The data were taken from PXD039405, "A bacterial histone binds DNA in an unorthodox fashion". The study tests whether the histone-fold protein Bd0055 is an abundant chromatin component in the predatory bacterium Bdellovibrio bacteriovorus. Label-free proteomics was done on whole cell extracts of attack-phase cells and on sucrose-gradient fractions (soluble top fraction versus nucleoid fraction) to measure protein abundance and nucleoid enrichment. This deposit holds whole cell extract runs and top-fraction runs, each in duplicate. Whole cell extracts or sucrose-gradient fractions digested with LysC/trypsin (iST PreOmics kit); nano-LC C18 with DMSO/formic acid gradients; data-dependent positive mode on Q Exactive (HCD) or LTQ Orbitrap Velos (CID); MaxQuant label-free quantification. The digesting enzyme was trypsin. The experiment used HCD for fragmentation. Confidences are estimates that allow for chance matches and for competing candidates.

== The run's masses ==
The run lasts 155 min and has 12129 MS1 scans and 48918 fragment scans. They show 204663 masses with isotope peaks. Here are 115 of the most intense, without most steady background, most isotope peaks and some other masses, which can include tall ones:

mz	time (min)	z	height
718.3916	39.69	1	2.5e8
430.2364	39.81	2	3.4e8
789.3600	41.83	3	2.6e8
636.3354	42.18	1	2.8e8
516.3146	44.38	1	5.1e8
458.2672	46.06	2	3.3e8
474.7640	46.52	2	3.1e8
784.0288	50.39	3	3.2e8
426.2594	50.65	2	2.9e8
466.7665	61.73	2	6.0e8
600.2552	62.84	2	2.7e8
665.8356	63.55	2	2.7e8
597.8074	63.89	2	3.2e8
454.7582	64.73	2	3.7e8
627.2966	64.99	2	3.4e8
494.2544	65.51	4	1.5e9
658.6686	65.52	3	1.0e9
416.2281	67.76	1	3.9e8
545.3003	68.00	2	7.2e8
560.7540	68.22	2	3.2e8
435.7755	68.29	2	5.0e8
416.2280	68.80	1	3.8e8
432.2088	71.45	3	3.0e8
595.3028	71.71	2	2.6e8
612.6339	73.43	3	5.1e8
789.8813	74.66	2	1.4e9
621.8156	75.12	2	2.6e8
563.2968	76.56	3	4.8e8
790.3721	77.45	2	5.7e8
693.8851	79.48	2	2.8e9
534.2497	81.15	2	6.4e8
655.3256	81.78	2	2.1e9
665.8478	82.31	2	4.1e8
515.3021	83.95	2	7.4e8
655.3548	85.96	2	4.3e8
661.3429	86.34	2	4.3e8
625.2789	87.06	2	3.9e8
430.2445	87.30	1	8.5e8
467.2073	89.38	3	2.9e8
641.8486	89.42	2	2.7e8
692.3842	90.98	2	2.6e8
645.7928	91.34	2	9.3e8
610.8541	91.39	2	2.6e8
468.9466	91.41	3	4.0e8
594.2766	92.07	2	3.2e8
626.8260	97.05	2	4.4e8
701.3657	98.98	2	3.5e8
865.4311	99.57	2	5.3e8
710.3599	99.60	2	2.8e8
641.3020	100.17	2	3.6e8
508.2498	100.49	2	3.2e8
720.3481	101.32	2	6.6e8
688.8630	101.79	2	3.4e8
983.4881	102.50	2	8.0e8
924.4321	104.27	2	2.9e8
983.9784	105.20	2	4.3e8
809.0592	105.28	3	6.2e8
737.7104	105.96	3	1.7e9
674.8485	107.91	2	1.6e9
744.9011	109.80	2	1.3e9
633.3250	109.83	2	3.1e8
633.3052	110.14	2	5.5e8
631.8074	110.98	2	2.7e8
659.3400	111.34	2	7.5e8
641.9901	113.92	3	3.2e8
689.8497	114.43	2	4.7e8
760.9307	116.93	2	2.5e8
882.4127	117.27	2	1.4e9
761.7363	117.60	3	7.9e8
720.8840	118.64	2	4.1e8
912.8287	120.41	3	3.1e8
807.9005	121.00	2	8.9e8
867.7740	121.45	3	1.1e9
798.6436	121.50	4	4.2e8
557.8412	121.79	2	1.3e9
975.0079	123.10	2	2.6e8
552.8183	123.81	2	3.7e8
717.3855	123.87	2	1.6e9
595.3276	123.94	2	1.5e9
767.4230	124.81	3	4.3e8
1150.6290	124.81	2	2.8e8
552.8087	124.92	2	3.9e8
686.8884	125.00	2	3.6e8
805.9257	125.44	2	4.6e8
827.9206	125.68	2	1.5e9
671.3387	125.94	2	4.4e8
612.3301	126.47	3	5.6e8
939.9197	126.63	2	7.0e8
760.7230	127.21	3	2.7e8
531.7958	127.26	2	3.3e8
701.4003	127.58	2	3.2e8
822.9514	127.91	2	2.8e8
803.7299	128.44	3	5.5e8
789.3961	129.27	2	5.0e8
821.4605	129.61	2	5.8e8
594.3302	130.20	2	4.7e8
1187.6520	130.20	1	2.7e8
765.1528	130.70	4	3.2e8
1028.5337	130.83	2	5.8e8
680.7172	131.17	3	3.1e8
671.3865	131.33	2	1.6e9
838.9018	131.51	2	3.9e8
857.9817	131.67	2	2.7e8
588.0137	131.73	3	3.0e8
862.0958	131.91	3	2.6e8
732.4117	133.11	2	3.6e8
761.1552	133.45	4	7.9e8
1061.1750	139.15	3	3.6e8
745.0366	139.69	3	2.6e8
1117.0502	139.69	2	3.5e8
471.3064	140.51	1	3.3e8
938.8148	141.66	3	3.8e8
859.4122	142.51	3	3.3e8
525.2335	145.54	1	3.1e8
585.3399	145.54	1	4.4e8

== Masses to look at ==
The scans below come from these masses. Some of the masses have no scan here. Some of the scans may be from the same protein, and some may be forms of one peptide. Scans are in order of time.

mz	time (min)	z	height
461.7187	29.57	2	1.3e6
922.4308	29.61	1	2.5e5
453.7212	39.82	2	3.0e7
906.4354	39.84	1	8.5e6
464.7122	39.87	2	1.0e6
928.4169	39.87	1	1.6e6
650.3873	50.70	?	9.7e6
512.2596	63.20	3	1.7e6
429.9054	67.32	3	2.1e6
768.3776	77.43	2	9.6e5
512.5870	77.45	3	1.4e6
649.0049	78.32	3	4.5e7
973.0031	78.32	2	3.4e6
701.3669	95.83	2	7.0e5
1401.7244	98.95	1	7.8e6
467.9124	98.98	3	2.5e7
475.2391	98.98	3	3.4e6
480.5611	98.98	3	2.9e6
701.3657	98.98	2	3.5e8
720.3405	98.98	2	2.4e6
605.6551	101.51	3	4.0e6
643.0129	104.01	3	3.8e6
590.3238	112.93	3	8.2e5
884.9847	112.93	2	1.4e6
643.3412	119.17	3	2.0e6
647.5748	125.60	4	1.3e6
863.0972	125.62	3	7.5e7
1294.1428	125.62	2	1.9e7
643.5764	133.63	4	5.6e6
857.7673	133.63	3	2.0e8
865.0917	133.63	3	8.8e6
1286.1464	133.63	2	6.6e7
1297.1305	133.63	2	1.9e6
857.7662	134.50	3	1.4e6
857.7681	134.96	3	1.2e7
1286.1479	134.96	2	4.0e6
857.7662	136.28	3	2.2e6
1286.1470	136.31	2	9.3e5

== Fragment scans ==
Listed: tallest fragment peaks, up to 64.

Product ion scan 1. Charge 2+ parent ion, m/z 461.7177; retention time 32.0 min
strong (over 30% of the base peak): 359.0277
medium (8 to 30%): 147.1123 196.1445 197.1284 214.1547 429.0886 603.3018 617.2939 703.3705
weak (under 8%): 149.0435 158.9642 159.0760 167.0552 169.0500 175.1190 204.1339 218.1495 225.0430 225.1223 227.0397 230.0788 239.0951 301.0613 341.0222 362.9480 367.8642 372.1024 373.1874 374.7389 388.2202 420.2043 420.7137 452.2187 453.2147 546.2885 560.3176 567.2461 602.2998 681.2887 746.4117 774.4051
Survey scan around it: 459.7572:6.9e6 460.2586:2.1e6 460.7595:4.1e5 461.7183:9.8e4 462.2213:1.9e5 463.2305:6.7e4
Best match: QINDSM[Oxidation]AK, 99%
Source protein: Flagellin (fliC5, Q6H8R3)
Assignments: 147.1123 y1, 218.1495 y2, 452.2187 y4, 567.2461 y5, 681.2887 y6, 388.2202 y4-CH4SO, 617.2939 y6-CH4SO, 225.1223 b2-NH3, 453.2147 b4-H2O, 214.1547 a2

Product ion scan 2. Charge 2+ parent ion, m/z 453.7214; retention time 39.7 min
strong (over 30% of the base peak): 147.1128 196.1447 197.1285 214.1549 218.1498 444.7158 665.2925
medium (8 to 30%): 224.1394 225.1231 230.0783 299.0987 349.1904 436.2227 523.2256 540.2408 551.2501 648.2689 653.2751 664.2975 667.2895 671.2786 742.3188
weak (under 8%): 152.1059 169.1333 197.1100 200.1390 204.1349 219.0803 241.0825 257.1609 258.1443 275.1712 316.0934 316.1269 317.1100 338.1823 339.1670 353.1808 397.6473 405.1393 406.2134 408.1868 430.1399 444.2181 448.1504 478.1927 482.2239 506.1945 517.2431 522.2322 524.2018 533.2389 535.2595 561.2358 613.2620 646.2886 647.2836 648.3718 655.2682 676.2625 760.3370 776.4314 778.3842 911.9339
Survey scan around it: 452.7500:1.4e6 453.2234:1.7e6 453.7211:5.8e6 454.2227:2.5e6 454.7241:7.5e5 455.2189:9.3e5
Compared with scan 1, this peptide measures about 15.99 Da lighter. The peaks in common include that scan's y1 and y2. Shifted by that mass: that scan's y4 to 436.2227, y5 to 551.2501, y6 to 665.2925.
Best match: QINDSMAK, 99%
Source protein: Flagellin (fliC5, Q6H8R3)
Assignments: 147.1128 y1, 218.1498 y2, 349.1904 y3, 436.2227 y4, 551.2501 y5, 665.2925 y6, 778.3842 y7, 760.3370 b7, 200.1390 y2-H2O, 533.2389 y5-H2O, 647.2836 y6-H2O, 648.2689 y6-NH3, 224.1394 b2-H2O, 225.1231 b2-NH3, 338.1823 b3-H2O, 339.1670 b3-NH3, 540.2408 b5-H2O, 671.2786 b6-H2O, 742.3188 b7-H2O, 214.1549 a2, 444.7158 parent-H2O++, 219.0803 int. SM, 230.0783 int. ND, 299.0987 int. NDS-H2O, 317.1100 int. NDS, 448.1504 int. NDSM

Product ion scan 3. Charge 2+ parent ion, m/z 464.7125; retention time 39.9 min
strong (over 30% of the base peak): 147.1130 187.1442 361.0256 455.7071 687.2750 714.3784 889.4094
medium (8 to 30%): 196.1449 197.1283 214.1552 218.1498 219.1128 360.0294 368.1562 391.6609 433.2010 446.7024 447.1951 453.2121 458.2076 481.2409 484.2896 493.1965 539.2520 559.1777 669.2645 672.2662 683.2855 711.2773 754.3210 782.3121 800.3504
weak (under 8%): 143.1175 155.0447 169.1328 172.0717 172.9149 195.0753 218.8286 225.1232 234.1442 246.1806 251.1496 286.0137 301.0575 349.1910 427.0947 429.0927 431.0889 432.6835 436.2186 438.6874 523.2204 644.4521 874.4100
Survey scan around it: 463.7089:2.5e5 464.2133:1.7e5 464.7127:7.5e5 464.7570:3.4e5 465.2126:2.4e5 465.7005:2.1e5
Relative to scan 2, this peptide measures about 21.98 Da heavier. Shared peaks include scan 2's y1, y2, y3 and y4. Moved by the same mass: that scan's b7 to 782.3121, y6 to 687.2750.
Best match: QINDSMAK with a sodium ion in place of a proton (+21.982 Da); the site is not settled, 90%
Source protein: Flagellin (fliC5, Q6H8R3)
Assignments: 147.1130 y1, 218.1498 y2, 349.1910 y3, 436.2186 y4, 687.2750 y6, 711.2773 b6, 782.3121 b7, 669.2645 y6-H2O, 225.1232 b2-NH3, 214.1552 a2, 754.3210 a7, 455.7071 parent-H2O++

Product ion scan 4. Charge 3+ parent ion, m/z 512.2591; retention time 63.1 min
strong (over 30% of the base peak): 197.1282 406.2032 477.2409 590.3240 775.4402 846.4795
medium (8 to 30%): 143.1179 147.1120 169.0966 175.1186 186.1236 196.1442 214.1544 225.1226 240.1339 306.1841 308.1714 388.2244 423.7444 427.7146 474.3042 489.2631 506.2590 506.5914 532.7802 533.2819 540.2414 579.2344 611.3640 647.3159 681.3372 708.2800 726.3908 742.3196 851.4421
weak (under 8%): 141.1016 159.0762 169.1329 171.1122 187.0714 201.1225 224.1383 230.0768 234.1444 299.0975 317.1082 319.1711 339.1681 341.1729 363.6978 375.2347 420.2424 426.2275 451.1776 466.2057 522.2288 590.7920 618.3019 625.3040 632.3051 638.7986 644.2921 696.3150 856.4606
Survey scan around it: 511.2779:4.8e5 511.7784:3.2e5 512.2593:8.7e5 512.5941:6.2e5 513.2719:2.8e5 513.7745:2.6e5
Best match: QINDSMAK[Carbamidomethyl]LASGSR, 90%
Source protein: Flagellin (fliC5, Q6H8R3)
Assignments: 175.1186 y1, 319.1711 y3, 406.2032 y4, 477.2409 y5, 590.3240 y6, 775.4402 y7, 388.2244 y7++, 846.4795 y8, 423.7444 y8++, 489.2631 y9++, 532.7802 y10++, 647.3159 y12++, 638.7986 y12-NH3++, 224.1383 b2-H2O, 225.1226 b2-NH3, 339.1681 b3-NH3, 540.2414 b5-H2O, 742.3196 b7-H2O, 214.1544 a2, 506.2590 parent-H2O+++, 159.0762 int. AS, 230.0768 int. ND, 299.0975 int. NDS-H2O, 317.1082 int. NDS, 506.5914 parent-H2O+++ iso1, 533.2819 y10++ iso1

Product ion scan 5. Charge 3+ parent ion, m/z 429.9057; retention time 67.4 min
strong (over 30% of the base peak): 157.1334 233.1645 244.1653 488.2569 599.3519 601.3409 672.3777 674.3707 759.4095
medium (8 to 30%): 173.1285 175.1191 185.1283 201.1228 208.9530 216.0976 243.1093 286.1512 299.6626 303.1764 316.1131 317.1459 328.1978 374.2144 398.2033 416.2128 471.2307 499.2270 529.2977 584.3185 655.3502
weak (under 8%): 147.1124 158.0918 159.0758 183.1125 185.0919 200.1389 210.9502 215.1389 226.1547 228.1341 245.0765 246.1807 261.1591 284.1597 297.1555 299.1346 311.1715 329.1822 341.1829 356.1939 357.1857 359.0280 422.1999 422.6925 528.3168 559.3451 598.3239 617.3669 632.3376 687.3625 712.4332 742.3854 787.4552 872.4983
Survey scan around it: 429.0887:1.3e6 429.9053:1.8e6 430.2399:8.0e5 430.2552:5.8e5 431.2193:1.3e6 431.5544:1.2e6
Best match: VTTNISALNAQR, 50%; or VTTNISAINAQR, 50%
Mass alone cannot separate the I and L versions.
Source protein: Flagellin (fliC5, Q6H8R3)
Assignments (top candidate): 175.1191 y1, 303.1764 y2, 374.2144 y3, 488.2569 y4, 601.3409 y5, 672.3777 y6, 759.4095 y7, 872.4983 y8, 201.1228 b2, 416.2128 b4, 529.2977 b5, 687.3625 b7, 158.0918 y1-NH3, 286.1512 y2-NH3, 357.1857 y3-NH3, 471.2307 y4-NH3, 584.3185 y5-NH3, 655.3502 y6-NH3, 742.3854 y7-NH3, 183.1125 b2-H2O, 284.1597 b3-H2O, 398.2033 b4-H2O, 598.3239 b6-H2O, 173.1285 a2, 157.1334 int. AL-CO, 159.0758 int. SA, 185.1283 int. AL, 200.1389 int. NI-CO, 216.0976 int. TN, 228.1341 int. NI, 299.1346 int. TTN-H2O, 311.1715 int. TNI-H2O, 317.1459 int. TTN, 329.1822 int. TNI

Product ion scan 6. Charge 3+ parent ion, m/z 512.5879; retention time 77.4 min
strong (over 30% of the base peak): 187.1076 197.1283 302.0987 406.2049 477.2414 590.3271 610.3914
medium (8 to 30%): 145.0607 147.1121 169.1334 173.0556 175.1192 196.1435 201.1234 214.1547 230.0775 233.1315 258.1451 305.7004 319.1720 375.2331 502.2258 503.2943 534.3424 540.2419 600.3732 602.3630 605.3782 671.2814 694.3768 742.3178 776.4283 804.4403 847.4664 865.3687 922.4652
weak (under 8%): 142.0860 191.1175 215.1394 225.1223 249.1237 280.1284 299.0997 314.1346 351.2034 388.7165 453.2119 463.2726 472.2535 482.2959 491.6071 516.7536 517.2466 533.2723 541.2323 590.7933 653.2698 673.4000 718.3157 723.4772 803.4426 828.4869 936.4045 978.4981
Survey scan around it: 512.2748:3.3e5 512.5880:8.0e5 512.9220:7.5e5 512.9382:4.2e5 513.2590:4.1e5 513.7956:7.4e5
Compared with scan 4, the neutral mass is about 0.99 Da heavier. Shared peaks include scan 4's y1, y3, y4, y5 and y6. Moved by the same mass, divided by the ion's charge: scan 4's y7 to 776.4283, y7++ to 388.7165, y8 to 847.4664, y10++ to 533.2723.
Best match: QINDSMAK[Carboxymethyl]LASGSR, 75%; or other, 25%
Source protein: Flagellin (fliC5, Q6H8R3), if the peptide is right
Assignments: 175.1192 y1, 319.1720 y3, 406.2049 y4, 477.2414 y5, 590.3271 y6, 776.4283 y7, 388.7165 y7++, 847.4664 y8, 978.4981 y9, 533.2723 y10++, 225.1223 b2-NH3, 453.2119 b4-H2O, 540.2419 b5-H2O, 541.2323 b5-NH3, 671.2814 b6-H2O, 742.3178 b7-H2O, 214.1547 a2

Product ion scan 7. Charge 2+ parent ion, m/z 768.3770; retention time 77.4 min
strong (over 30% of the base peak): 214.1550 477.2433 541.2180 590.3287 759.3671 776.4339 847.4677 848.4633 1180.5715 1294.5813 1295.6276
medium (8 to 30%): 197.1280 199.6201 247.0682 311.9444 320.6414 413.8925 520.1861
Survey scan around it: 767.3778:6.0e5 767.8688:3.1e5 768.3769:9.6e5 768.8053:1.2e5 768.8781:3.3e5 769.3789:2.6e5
Best match: QINDSMAK[Carboxymethyl]LASGSR, 40%; or other, 60%
Source protein: Flagellin (fliC5, Q6H8R3), if the peptide is right
Assignments: 477.2433 y5, 590.3287 y6, 776.4339 y7, 847.4677 y8, 1180.5715 y11, 214.1550 a2, 759.3671 parent-H2O++

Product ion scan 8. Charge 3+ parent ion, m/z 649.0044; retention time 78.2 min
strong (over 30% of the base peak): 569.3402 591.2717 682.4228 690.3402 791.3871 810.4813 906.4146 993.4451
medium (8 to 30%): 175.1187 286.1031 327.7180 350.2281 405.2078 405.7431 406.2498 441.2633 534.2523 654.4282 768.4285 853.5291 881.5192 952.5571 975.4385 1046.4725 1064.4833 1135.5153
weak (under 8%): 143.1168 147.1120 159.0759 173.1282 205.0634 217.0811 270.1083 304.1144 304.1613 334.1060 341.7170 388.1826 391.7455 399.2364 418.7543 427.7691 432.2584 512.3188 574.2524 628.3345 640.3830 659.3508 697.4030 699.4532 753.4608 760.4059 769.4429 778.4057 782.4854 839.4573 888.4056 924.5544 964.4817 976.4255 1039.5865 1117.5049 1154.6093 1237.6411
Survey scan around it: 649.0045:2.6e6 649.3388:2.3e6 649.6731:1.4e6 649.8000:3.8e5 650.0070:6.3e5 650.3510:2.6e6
Best match: LRELGIQAASDTVGETER, 99%
Source protein: Flagellin (fliC5, Q6H8R3)
Assignments: 175.1187 y1, 304.1613 y2, 405.2078 y3, 534.2523 y4, 591.2717 y5, 690.3402 y6, 791.3871 y7, 906.4146 y8, 993.4451 y9, 1064.4833 y10, 1135.5153 y11, 399.2364 b3, 512.3188 b4, 569.3402 b5, 682.4228 b6, 341.7170 b6++, 810.4813 b7, 405.7431 b7++, 881.5192 b8, 441.2633 b8++, 952.5571 b9, 1039.5865 b10, 1154.6093 b11, 628.3345 b12++, 388.1826 y3-NH3, 888.4056 y8-H2O, 975.4385 y9-H2O, 976.4255 y9-NH3, 1046.4725 y10-H2O, 1117.5049 y11-H2O, 432.2584 b8-H2O++, 1237.6411 b12-H2O, 654.4282 a6, 782.4854 a7, 853.5291 a8, 924.5544 a9, 159.0759 int. AS, 217.0811 int. DT, 286.1031 int. SDT-H2O, 304.1144 int. SDT

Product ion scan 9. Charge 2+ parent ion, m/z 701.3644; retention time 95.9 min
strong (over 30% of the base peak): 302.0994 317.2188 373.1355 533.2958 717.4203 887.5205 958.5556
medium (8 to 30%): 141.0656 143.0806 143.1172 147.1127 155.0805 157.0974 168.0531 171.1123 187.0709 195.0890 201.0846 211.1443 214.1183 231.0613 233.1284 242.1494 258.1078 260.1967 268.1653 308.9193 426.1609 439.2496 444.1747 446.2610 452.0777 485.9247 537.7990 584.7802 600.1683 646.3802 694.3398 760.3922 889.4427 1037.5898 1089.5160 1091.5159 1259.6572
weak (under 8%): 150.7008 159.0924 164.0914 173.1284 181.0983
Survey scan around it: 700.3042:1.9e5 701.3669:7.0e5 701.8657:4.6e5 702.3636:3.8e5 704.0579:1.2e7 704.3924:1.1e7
Best match: AADDAAGLAISEGLK, 99%
Source protein: Flagellin (fliC5, Q6H8R3)
Assignments: 147.1127 y1, 260.1967 y2, 317.2188 y3, 446.2610 y4, 533.2958 y5, 646.3802 y6, 717.4203 y7, 887.5205 y9, 958.5556 y10, 1259.6572 y13, 143.0806 b2, 258.1078 b3, 373.1355 b4, 444.1747 b5, 426.1609 b5-H2O, 143.1172 int. GL-CO, 171.1123 int. GL, 187.0709 int. AD, 231.0613 int. DD, 242.1494 int. AGL, 302.0994 int. ADD

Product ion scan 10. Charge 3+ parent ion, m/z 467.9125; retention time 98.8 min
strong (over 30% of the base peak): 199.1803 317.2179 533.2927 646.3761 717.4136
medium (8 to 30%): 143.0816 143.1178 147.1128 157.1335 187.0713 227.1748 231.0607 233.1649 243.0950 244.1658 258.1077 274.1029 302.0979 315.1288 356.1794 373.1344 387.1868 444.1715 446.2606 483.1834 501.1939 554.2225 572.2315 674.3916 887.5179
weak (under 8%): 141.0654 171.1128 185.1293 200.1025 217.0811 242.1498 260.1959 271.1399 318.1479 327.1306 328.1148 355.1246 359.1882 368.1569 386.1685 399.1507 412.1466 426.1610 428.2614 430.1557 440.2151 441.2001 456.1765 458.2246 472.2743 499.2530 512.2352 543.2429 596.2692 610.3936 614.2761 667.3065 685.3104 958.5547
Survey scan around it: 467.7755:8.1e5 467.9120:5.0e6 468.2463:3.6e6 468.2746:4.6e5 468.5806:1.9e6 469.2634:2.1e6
The same neutral mass as scan 9, in a different charge state, but 3 min later. Recurring here: scan 9's y2, y3, y4, y5, y6, y7, y9 and y10.
Best match: AADDAAGLAISEGLK, 99%
Source protein: Flagellin (fliC5, Q6H8R3)
Assignments: 147.1128 y1, 260.1959 y2, 317.2179 y3, 446.2606 y4, 533.2927 y5, 646.3761 y6, 717.4136 y7, 887.5179 y9, 958.5547 y10, 143.0816 b2, 258.1077 b3, 373.1344 b4, 444.1715 b5, 572.2315 b7, 685.3104 b8, 355.1246 b4-H2O, 426.1610 b5-H2O, 554.2225 b7-H2O, 667.3065 b8-H2O, 143.1178 int. GL-CO, 157.1335 int. LA-CO, 171.1128 int. GL, 185.1293 int. LA, 187.0713 int. AD, 200.1025 int. AAG, 217.0811 int. SE, 231.0607 int. DD, 242.1498 int. AGL, 274.1029 int. SEG, 302.0979 int. ADD, 315.1288 int. DAAG, 387.1868 int. ISEG

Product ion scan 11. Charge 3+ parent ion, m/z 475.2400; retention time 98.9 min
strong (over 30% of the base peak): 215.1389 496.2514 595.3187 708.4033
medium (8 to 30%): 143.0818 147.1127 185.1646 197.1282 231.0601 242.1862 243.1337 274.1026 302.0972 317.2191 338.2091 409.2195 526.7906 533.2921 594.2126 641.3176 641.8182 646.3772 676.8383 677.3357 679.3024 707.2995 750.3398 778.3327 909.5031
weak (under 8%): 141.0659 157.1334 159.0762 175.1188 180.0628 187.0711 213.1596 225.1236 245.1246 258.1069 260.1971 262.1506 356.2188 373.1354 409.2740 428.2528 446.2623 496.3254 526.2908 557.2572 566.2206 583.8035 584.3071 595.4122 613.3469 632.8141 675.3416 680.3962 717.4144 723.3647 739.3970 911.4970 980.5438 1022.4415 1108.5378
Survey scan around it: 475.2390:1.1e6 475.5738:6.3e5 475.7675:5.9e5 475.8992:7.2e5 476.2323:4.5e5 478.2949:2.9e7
Best match: not identified

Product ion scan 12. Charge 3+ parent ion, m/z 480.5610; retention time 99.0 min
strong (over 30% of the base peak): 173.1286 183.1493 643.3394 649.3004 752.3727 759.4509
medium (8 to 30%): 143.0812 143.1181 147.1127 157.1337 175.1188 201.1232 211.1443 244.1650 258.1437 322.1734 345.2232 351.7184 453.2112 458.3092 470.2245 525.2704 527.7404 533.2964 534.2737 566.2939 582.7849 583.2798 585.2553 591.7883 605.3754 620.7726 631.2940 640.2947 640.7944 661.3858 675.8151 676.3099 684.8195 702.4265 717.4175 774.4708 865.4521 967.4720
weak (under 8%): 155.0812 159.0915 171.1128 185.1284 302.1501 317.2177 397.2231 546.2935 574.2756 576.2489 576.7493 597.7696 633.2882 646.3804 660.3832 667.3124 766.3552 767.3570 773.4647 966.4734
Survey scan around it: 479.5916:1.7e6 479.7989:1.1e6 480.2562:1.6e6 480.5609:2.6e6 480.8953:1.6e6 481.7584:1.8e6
Against scan 10, the neutral mass is about 37.95 Da heavier. Shared peaks include that scan's b2, y1, y3, y5, y6 and y7.
Best match: AADDAAGLAISEGLK and a calcium ion in place of two protons (+37.947 Da), position not fixed by the fragments, 90%
Source protein: Flagellin (fliC5, Q6H8R3)
Assignments: 147.1127 y1, 317.2177 y3, 533.2964 y5, 646.3804 y6, 717.4175 y7, 591.7883 y12++, 649.3004 y13++, 684.8195 y14++, 143.0812 b2, 258.1437 y5-H2O++, 582.7849 y12-H2O++, 583.2798 y12-NH3++, 640.2947 y13-H2O++, 640.7944 y13-NH3++, 675.8151 y14-H2O++, 676.3099 y14-NH3++

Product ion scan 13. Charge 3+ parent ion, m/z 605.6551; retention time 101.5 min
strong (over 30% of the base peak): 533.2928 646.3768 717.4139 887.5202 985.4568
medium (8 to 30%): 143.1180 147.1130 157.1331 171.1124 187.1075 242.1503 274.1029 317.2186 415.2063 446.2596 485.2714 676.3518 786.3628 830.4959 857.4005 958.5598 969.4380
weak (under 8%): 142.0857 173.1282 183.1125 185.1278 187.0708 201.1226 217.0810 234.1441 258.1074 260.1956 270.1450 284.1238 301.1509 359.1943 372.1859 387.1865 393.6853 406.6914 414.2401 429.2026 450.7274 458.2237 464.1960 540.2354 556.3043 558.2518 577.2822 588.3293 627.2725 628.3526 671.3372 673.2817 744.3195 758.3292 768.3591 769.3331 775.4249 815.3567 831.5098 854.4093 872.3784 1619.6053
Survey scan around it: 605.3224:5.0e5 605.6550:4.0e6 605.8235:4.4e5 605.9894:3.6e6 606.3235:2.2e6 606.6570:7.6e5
Relative to scan 10, the neutral mass is about 413.23 Da heavier. Shared peaks include that scan's y2, y3, y4, y5, y6, y7, y9 and y10. Moved by the same mass: that scan's b2 to 556.3043 (b5 here), b3 to 671.3372 (b6 here), b4 to 786.3628 (b7 here), b5 to 857.4005 (b8 here), b7 to 985.4568 (b10 here).
Best match: INK[Carboxymethyl]AADDAAGLAISEGLK, 70%; or other, 30%
Source protein: Flagellin (fliC5, Q6H8R3), if the peptide is right
Assignments: 147.1130 y1, 260.1956 y2, 317.2186 y3, 446.2596 y4, 533.2928 y5, 646.3768 y6, 717.4139 y7, 830.4959 y8, 887.5202 y9, 958.5598 y10, 485.2714 b4, 556.3043 b5, 671.3372 b6, 786.3628 b7, 393.6853 b7++, 857.4005 b8, 429.2026 b8++, 985.4568 b10, 270.1450 b5-NH3++, 768.3591 b7-H2O, 769.3331 b7-NH3, 676.3518 b14-H2O++, 143.1180 int. GL-CO, 157.1331 int. LA-CO, 171.1124 int. GL, 173.1282 int. IS-CO, 183.1125 int. IS-H2O, 185.1278 int. LA, 187.0708 int. AD, 201.1226 int. IS, 217.0810 int. SE, 242.1503 int. AGL, 258.1074 int. AAD, 274.1029 int. SEG, 301.1509 int. NK[Carboxymethyl], 372.1859 int. NK[Carboxymethyl]A, 387.1865 int. ISEG

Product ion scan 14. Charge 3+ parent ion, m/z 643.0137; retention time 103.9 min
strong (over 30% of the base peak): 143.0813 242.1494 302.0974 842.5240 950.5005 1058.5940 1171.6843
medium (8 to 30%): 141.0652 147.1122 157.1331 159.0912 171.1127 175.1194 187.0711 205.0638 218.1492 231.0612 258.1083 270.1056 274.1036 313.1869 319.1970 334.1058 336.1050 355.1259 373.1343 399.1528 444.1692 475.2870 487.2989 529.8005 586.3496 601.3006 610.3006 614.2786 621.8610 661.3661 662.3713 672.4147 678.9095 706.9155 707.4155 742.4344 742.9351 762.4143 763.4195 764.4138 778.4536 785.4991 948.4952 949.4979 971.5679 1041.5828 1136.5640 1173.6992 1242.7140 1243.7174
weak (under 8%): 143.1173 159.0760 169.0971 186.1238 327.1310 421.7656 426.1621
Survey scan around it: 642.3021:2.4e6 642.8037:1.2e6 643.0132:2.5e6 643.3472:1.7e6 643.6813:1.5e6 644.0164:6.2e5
Against scan 10, the neutral mass is about 525.30 Da heavier. Shared peaks include scan 10's b2, b3, b4 and b5. Moved by the same mass: that scan's y1 to 672.4147 (y5 here), y2 to 785.4991 (y6 here), y3 to 842.5240 (y7 here), y4 to 971.5679 (y8 here), y5 to 1058.5940 (y9 here).
Best match: AADDAAGLAISEGLK[Carbamidomethyl]AQIR, 90%
Source protein: Flagellin (fliC5, Q6H8R3)
Assignments: 175.1194 y1, 487.2989 y4, 672.4147 y5, 785.4991 y6, 842.5240 y7, 421.7656 y7++, 971.5679 y8, 1058.5940 y9, 529.8005 y9++, 1171.6843 y10, 586.3496 y10++, 1242.7140 y11, 621.8610 y11++, 706.9155 y13++, 742.4344 y14++, 143.0813 b2, 258.1083 b3, 373.1343 b4, 444.1692 b5, 355.1259 b4-H2O, 426.1621 b5-H2O, 143.1173 int. GL-CO, 159.0760 int. AD-CO, 171.1127 int. GL, 187.0711 int. AD, 231.0612 int. DD, 242.1494 int. QI, 274.1036 int. SEG, 302.0974 int. ADD, 313.1869 int. AQI, 707.4155 y13++ iso1, 742.9351 y14++ iso1, 1243.7174 y11 iso1

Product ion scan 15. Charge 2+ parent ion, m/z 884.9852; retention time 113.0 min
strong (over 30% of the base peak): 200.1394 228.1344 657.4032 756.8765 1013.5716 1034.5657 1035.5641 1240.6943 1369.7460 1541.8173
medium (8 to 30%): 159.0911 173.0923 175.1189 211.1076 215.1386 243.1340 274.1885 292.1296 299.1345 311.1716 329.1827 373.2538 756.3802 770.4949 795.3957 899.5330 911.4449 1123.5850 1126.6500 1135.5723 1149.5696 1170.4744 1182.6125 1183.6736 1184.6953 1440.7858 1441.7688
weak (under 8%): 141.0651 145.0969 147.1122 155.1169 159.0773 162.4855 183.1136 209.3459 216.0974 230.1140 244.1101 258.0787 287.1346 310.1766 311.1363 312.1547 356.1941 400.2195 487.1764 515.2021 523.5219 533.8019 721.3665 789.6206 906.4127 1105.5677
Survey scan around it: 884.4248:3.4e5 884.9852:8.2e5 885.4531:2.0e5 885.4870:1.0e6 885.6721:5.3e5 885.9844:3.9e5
Best match: VQTAEGGLNEIGNIVVR, 99%
Source protein: Flagellin (fliC5, Q6H8R3)
Assignments: 175.1189 y1, 274.1885 y2, 373.2538 y3, 657.4032 y6, 770.4949 y7, 899.5330 y8, 1013.5716 y9, 1126.6500 y10, 1183.6736 y11, 1240.6943 y12, 1369.7460 y13, 1440.7858 y14, 1541.8173 y15, 228.1344 b2, 329.1827 b3, 400.2195 b4, 756.3802 b8, 211.1076 b2-NH3, 311.1716 b3-H2O, 312.1547 b3-NH3, 200.1394 a2, 145.0969 int. TA-CO, 173.0923 int. TA, 215.1386 int. EI-CO, 230.1140 int. QT, 243.1340 int. EI

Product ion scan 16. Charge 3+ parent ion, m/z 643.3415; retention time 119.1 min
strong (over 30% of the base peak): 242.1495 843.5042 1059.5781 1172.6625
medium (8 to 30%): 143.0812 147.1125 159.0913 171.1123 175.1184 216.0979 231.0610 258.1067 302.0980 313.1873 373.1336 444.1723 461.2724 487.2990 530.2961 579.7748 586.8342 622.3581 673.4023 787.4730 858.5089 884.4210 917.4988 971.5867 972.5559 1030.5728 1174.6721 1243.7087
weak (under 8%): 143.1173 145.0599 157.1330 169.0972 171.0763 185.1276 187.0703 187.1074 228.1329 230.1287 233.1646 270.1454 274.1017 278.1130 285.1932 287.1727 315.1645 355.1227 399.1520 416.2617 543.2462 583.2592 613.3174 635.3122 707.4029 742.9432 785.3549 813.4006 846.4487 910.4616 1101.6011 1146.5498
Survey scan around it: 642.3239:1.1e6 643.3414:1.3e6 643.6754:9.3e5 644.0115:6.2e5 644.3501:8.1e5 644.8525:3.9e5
Against scan 14, the neutral mass is about 0.98 Da heavier. Recurring here: that scan's b2, b3, b4, b5, y1 and y4. Moved by the same mass, divided by the ion's charge: scan 14's y5 to 673.4023, y7 to 843.5042, y8 to 972.5559, y9 to 1059.5781, y9++ to 530.2961.
Best match: AADDAAGLAISEGLK[Carboxymethyl]AQIR, 75%; or other, 25%
Source protein: Flagellin (fliC5, Q6H8R3), if the peptide is right
Assignments: 175.1184 y1, 416.2617 y3, 487.2990 y4, 673.4023 y5, 843.5042 y7, 972.5559 y8, 1059.5781 y9, 530.2961 y9++, 1172.6625 y10, 586.8342 y10++, 1243.7087 y11, 622.3581 y11++, 707.4029 y13++, 143.0812 b2, 258.1067 b3, 373.1336 b4, 444.1723 b5, 355.1227 b4-H2O, 143.1173 int. GL-CO, 157.1330 int. LA-CO, 171.1123 int. GL, 185.1276 int. LA, 187.0703 int. AD, 231.0610 int. DD, 242.1495 int. QI, 274.1017 int. SEG, 302.0980 int. ADD, 313.1873 int. AQI

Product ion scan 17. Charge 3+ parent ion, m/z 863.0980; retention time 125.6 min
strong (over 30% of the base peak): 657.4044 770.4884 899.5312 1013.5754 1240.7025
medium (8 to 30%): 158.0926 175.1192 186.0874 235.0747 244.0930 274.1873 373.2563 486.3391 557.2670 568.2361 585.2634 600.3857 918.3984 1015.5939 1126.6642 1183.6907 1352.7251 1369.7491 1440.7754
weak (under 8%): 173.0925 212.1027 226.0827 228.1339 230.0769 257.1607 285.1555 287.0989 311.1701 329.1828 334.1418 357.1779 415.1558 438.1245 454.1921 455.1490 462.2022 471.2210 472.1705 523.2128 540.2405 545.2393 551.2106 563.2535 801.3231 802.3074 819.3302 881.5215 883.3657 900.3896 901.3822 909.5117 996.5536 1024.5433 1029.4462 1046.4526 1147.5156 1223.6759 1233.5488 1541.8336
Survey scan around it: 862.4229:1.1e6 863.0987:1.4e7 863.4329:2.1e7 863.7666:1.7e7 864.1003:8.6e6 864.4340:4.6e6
Compared with scan 15, this peptide measures about 818.32 Da heavier. Recurring here: that scan's y8, y9, y10, y11, y12, y13, y14 and y15. Shifted by that mass: that scan's b2 to 1046.4526 (b10 here), b3 to 1147.5156 (b11 here).
Best match: NANDGISM[Oxidation]VQTAEGGLNEIGNIVVR, 99%
Source protein: Flagellin (fliC5, Q6H8R3)
Assignments: 175.1192 y1, 274.1873 y2, 373.2563 y3, 486.3391 y4, 600.3857 y5, 657.4044 y6, 770.4884 y7, 899.5312 y8, 1013.5754 y9, 1126.6642 y10, 1183.6907 y11, 1240.7025 y12, 1369.7491 y13, 1440.7754 y14, 1541.8336 y15, 186.0874 b2, 415.1558 b4, 585.2634 b6, 819.3302 b8, 918.3984 b9, 1046.4526 b10, 1147.5156 b11, 257.1607 y2-NH3, 881.5215 y8-H2O, 996.5536 y9-NH3, 1223.6759 y12-NH3, 1352.7251 y13-NH3, 455.1490 b5-NH3, 568.2361 b6-NH3, 801.3231 b8-H2O, 802.3074 b8-NH3, 900.3896 b9-H2O, 158.0926 a2, 557.2670 a6, 173.0925 int. TA, 226.0827 int. NE-H2O, 228.1339 int. VQ, 230.0769 int. ND, 235.0747 int. SM[Oxidation], 244.0930 int. NE, 285.1555 int. GLN, 287.0989 int. NDG, 311.1701 int. VQT-H2O, 329.1828 int. VQT, 334.1418 int. SM[Oxidation]V, 357.1779 int. LNE, 462.2022 int. SM[Oxidation]VQ

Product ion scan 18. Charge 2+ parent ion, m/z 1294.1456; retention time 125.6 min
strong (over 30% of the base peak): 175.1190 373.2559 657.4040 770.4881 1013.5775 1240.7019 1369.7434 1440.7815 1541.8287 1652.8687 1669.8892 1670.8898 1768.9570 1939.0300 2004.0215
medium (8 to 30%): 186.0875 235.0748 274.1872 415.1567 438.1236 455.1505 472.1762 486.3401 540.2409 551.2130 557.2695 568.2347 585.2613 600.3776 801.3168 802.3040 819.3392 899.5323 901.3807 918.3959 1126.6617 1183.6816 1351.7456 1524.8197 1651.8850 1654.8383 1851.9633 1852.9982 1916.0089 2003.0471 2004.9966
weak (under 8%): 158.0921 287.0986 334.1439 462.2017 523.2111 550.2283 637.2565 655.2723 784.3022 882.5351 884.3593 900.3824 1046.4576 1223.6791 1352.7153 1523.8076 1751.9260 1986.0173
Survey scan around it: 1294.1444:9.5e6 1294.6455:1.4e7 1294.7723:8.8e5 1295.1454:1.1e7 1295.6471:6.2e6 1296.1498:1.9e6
The same neutral mass as scan 17, in a different charge state and at about the same time. Recurring here: scan 17's y8, y9, y10, y11, y12, y13, y14 and y15.
Best match: NANDGISM[Oxidation]VQTAEGGLNEIGNIVVR, 99%
Source protein: Flagellin (fliC5, Q6H8R3)
Assignments: 175.1190 y1, 274.1872 y2, 373.2559 y3, 486.3401 y4, 600.3776 y5, 657.4040 y6, 770.4881 y7, 899.5323 y8, 1013.5775 y9, 1126.6617 y10, 1183.6816 y11, 1240.7019 y12, 1369.7434 y13, 1440.7815 y14, 1541.8287 y15, 1669.8892 y16, 1768.9570 y17, 186.0875 b2, 415.1567 b4, 472.1762 b5, 585.2613 b6, 918.3959 b9, 1046.4576 b10, 1223.6791 y12-NH3, 1351.7456 y13-H2O, 1352.7153 y13-NH3, 1523.8076 y15-H2O, 1651.8850 y16-H2O, 1652.8687 y16-NH3, 1751.9260 y17-NH3, 1939.0300 y19-CH4SO, 455.1505 b5-NH3, 568.2347 b6-NH3, 655.2723 b7-NH3, 801.3168 b8-H2O, 802.3040 b8-NH3, 900.3824 b9-H2O, 901.3807 b9-NH3, 158.0921 a2, 557.2695 a6, 235.0748 int. SM[Oxidation], 287.0986 int. NDG, 334.1439 int. SM[Oxidation]V, 462.2017 int. SM[Oxidation]VQ, 1524.8197 y15-H2O iso1, 1670.8898 y16 iso1

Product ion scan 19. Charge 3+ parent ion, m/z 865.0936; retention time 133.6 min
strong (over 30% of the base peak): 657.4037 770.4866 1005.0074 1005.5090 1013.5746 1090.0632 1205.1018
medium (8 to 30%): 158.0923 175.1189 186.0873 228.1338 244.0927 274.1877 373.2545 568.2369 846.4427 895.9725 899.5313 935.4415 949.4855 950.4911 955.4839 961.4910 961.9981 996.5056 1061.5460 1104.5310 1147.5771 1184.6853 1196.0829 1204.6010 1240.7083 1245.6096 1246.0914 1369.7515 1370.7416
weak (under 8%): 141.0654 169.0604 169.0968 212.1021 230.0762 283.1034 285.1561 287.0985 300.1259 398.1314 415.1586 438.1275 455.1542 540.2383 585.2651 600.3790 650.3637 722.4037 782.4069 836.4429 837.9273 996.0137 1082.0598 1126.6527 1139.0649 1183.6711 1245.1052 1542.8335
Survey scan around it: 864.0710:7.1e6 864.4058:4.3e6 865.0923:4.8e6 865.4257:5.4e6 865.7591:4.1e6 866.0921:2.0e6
Against scan 18, the neutral mass is about 5.98 Da heavier. Shared peaks include that scan's y5, y6, y7, y8, y9, y10, y11 and y12.
Best match: NANDGISMVQTAEGGLNEIGNIVVR with a sodium ion in place of a proton (+21.982 Da) (unlocalised), 90%
Source protein: Flagellin (fliC5, Q6H8R3)
Assignments: 175.1189 y1, 274.1877 y2, 373.2545 y3, 600.3790 y5, 657.4037 y6, 770.4866 y7, 899.5313 y8, 1013.5746 y9, 1126.6527 y10, 1183.6711 y11, 1240.7083 y12, 782.4069 y15++, 846.4427 y16++, 895.9725 y17++, 961.4910 y18++, 1005.0074 y19++, 1061.5460 y20++, 1090.0632 y21++, 1147.5771 y22++, 1204.6010 y23++, 186.0873 b2, 300.1259 b3, 415.1586 b4, 585.2651 b6, 837.9273 y16-NH3++, 996.0137 y19-H2O++, 996.5056 y19-NH3++, 1139.0649 y22-NH3++, 1196.0829 y23-NH3++, 169.0604 b2-NH3, 283.1034 b3-NH3, 398.1314 b4-NH3, 455.1542 b5-NH3, 568.2369 b6-NH3, 158.0923 a2, 228.1338 int. VQ, 230.0762 int. ND, 244.0927 int. NE, 285.1561 int. GLN, 287.0985 int. NDG, 961.9981 y18++ iso1, 1005.5090 y19++ iso1, 1205.1018 y23++ iso1

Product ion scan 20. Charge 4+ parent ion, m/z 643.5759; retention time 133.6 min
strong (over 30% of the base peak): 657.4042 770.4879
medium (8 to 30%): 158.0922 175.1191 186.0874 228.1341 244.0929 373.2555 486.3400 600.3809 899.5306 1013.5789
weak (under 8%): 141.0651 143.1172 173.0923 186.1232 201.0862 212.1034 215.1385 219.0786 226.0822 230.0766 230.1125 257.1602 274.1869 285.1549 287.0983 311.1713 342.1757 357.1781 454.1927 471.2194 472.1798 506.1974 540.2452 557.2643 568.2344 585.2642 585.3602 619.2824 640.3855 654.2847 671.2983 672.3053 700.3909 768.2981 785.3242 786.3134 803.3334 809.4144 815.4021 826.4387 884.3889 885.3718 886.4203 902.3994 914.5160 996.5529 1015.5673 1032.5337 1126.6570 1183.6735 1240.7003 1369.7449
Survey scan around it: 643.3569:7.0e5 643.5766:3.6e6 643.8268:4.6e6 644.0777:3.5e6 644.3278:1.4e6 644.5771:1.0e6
Against scan 17, this peptide measures about 16.00 Da lighter. Recurring here: scan 17's y6, y7, y8, y9, y10, y11, y12 and y13. Shifted by that mass: that scan's b8 to 803.3334, b9 to 902.3994.
Best match: NANDGISMVQTAEGGLNEIGNIVVR, 99%
Source protein: Flagellin (fliC5, Q6H8R3)
Assignments: 175.1191 y1, 274.1869 y2, 373.2555 y3, 486.3400 y4, 600.3809 y5, 657.4042 y6, 770.4879 y7, 899.5306 y8, 1013.5789 y9, 1126.6570 y10, 1183.6735 y11, 1240.7003 y12, 1369.7449 y13, 186.0874 b2, 472.1798 b5, 585.2642 b6, 803.3334 b8, 902.3994 b9, 257.1602 y2-NH3, 996.5529 y9-NH3, 826.4387 y16-H2O++, 568.2344 b6-NH3, 654.2847 b7-H2O, 785.3242 b8-H2O, 786.3134 b8-NH3, 884.3889 b9-H2O, 885.3718 b9-NH3, 158.0922 a2, 557.2643 a6, 173.0923 int. TA, 201.0862 int. AE, 212.1034 int. QT-H2O, 219.0786 int. SM, 226.0822 int. NE-H2O, 228.1341 int. VQ, 230.0766 int. ND, 230.1125 int. QT, 244.0929 int. NE, 285.1549 int. GLN, 287.0983 int. NDG, 342.1757 int. GGLN, 357.1781 int. LNE

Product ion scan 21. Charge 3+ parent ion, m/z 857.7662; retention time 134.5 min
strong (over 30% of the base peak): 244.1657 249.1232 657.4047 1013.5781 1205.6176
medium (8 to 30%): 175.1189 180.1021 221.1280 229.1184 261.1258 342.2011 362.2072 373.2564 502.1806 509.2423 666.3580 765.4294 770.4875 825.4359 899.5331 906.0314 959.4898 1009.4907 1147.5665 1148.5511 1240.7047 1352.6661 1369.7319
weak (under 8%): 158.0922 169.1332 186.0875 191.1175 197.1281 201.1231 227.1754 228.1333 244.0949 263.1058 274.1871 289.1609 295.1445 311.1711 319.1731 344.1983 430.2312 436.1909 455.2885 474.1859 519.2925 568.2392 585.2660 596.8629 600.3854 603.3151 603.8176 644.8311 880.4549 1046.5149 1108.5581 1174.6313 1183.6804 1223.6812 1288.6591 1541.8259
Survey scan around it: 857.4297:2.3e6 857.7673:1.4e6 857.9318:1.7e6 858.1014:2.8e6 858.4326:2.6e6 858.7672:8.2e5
Same neutral mass as scan 20, at another charge. Shared peaks include scan 20's y5, y6, y7, y8, y9, y11, y12 and y13.
Best match: NANDGISMVQTAEGGLNEIGNIVVR, 99%
Source protein: Flagellin (fliC5, Q6H8R3)
Assignments: 175.1189 y1, 274.1871 y2, 373.2564 y3, 600.3854 y5, 657.4047 y6, 770.4875 y7, 899.5331 y8, 1013.5781 y9, 1183.6804 y11, 1240.7047 y12, 1369.7319 y13, 1541.8259 y15, 186.0875 b2, 585.2660 b6, 1223.6812 y12-NH3, 568.2392 b6-NH3, 158.0922 a2, 228.1333 int. GGL, 244.0949 int. EGG
Looks chimeric with: DILIITSPDDQPLFK, 2+, precursor 857.97. Ions: 229.1184 b2, 342.2011 b3, 455.2885 b4, 959.4898 y8, 1046.5149 y9, 1147.5665 y10

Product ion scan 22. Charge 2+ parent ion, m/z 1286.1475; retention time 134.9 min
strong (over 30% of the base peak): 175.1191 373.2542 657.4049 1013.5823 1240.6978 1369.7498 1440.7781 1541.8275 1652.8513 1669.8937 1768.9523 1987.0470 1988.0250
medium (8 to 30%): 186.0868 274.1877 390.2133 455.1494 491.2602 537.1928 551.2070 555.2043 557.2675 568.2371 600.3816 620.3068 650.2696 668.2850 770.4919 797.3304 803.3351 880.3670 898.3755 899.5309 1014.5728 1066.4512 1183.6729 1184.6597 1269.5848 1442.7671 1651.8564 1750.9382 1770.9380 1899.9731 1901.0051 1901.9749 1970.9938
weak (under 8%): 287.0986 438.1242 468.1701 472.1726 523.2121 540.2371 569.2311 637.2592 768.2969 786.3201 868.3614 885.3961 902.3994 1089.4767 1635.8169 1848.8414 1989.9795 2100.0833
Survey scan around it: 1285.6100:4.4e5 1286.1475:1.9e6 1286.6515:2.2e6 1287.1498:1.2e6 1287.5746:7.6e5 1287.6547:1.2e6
Same neutral mass as scan 21, in a different charge state and at about the same time. The peaks in common include that scan's y6, y7, y8, y9, y11, y12, y13 and y15.
Best match: NANDGISMVQTAEGGLNEIGNIVVR, 99%
Source protein: Flagellin (fliC5, Q6H8R3)
Assignments: 175.1191 y1, 274.1877 y2, 373.2542 y3, 600.3816 y5, 657.4049 y6, 770.4919 y7, 899.5309 y8, 1013.5823 y9, 1183.6729 y11, 1240.6978 y12, 1369.7498 y13, 1440.7781 y14, 1541.8275 y15, 1669.8937 y16, 1768.9523 y17, 1899.9731 y18, 1987.0470 y19, 2100.0833 y20, 186.0868 b2, 472.1726 b5, 803.3351 b8, 902.3994 b9, 1651.8564 y16-H2O, 1652.8513 y16-NH3, 1750.9382 y17-H2O, 455.1494 b5-NH3, 568.2371 b6-NH3, 786.3201 b8-NH3, 287.0986 int. NDG

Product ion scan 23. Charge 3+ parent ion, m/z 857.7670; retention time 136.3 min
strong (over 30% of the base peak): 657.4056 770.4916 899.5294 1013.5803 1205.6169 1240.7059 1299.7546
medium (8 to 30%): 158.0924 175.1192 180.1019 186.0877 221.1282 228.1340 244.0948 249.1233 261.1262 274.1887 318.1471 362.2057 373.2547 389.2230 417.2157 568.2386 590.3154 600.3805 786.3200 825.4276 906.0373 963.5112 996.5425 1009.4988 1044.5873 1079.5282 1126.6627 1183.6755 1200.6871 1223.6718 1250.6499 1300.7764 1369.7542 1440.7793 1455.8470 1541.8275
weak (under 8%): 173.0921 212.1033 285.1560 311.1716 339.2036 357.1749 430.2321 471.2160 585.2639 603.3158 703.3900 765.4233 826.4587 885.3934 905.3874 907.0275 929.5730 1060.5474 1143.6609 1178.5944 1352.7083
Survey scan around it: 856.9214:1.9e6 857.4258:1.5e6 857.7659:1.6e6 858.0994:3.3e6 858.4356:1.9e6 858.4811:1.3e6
Same neutral mass as scan 22, at another charge. The peaks in common include that scan's y7, y8, y9, y11, y12, y13, y14 and y15.
Best match: NANDGISMVQTAEGGLNEIGNIVVR, 99%
Source protein: Flagellin (fliC5, Q6H8R3)
Assignments: 175.1192 y1, 274.1887 y2, 373.2547 y3, 600.3805 y5, 657.4056 y6, 770.4916 y7, 899.5294 y8, 1013.5803 y9, 1126.6627 y10, 1183.6755 y11, 1240.7059 y12, 1369.7542 y13, 1440.7793 y14, 1541.8275 y15, 186.0877 b2, 585.2639 b6, 996.5425 y9-NH3, 1223.6718 y12-NH3, 1352.7083 y13-NH3, 568.2386 b6-NH3, 786.3200 b8-NH3, 885.3934 b9-NH3, 158.0924 a2, 173.0921 int. TA, 228.1340 int. VQ, 244.0948 int. NE, 285.1560 int. GLN, 318.1471 int. SMV, 357.1749 int. LNE

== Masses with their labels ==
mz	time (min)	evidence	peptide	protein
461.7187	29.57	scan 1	QINDSM[Oxidation]AK	fliC5
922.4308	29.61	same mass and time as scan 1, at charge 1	QINDSM[Oxidation]AK	fliC5
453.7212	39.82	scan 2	QINDSMAK	fliC5
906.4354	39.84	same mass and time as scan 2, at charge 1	QINDSMAK	fliC5
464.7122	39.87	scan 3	QINDSMAK and a sodium ion in place of a proton (+21.982 Da), position not fixed by the fragments	fliC5
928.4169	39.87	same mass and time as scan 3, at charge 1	QINDSMAK with a sodium ion in place of a proton (+21.982 Da) (unlocalised)	fliC5
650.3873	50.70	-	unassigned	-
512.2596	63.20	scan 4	QINDSMAK[Carbamidomethyl]LASGSR	fliC5
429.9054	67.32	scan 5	VTTNISALNAQR (I or L uncertain)	fliC5
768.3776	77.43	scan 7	QINDSMAK[Carboxymethyl]LASGSR (only a guess)	fliC5, if the peptide is right
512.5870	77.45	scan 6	QINDSMAK[Carboxymethyl]LASGSR (uncertain)	fliC5, if the peptide is right
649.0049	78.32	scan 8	LRELGIQAASDTVGETER	fliC5
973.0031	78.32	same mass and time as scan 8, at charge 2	LRELGIQAASDTVGETER	fliC5
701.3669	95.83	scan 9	AADDAAGLAISEGLK	fliC5
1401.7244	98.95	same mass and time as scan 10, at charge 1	AADDAAGLAISEGLK	fliC5
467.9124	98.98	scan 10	AADDAAGLAISEGLK	fliC5
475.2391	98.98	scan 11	unassigned	-
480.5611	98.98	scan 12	AADDAAGLAISEGLK + a calcium ion in place of two protons (+37.947 Da) (site open)	fliC5
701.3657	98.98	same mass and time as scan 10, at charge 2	AADDAAGLAISEGLK	fliC5
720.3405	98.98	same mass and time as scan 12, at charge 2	AADDAAGLAISEGLK plus a calcium ion in place of two protons (+37.947 Da), site not determined	fliC5
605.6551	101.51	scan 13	INK[Carboxymethyl]AADDAAGLAISEGLK (uncertain)	fliC5, if the peptide is right
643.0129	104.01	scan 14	AADDAAGLAISEGLK[Carbamidomethyl]AQIR	fliC5
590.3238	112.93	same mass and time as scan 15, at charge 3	VQTAEGGLNEIGNIVVR	fliC5
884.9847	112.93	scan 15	VQTAEGGLNEIGNIVVR	fliC5
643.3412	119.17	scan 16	AADDAAGLAISEGLK[Carboxymethyl]AQIR (uncertain)	fliC5, if the peptide is right
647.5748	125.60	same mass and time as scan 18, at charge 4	NANDGISM[Oxidation]VQTAEGGLNEIGNIVVR	fliC5
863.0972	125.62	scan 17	NANDGISM[Oxidation]VQTAEGGLNEIGNIVVR	fliC5
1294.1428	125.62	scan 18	NANDGISM[Oxidation]VQTAEGGLNEIGNIVVR	fliC5
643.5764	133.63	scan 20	NANDGISMVQTAEGGLNEIGNIVVR	fliC5
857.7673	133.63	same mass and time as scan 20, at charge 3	NANDGISMVQTAEGGLNEIGNIVVR	fliC5
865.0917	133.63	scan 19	NANDGISMVQTAEGGLNEIGNIVVR with a sodium ion in place of a proton (+21.982 Da); the site is not settled	fliC5
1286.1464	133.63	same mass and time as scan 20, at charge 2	NANDGISMVQTAEGGLNEIGNIVVR	fliC5
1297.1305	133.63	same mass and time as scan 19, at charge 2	NANDGISMVQTAEGGLNEIGNIVVR and a sodium ion in place of a proton (+21.982 Da), position not fixed by the fragments	fliC5
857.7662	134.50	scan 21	NANDGISMVQTAEGGLNEIGNIVVR	fliC5
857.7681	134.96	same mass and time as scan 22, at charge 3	NANDGISMVQTAEGGLNEIGNIVVR	fliC5
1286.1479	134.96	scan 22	NANDGISMVQTAEGGLNEIGNIVVR	fliC5
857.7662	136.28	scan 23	NANDGISMVQTAEGGLNEIGNIVVR	fliC5
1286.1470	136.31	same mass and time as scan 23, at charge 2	NANDGISMVQTAEGGLNEIGNIVVR	fliC5

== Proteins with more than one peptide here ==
- Scans 1, 2, 3, 4, 5, 8, 9, 10, 12, 14, 15, 17, 18, 19, 20, 21, 22 and 23: 8 peptides of Flagellin (fliC5, Q6H8R3). These scans cover residues 5-16, 24-37, 41-59 and 67-109 of its 277 residues. Scans 6, 7, 13 and 16 may belong here too.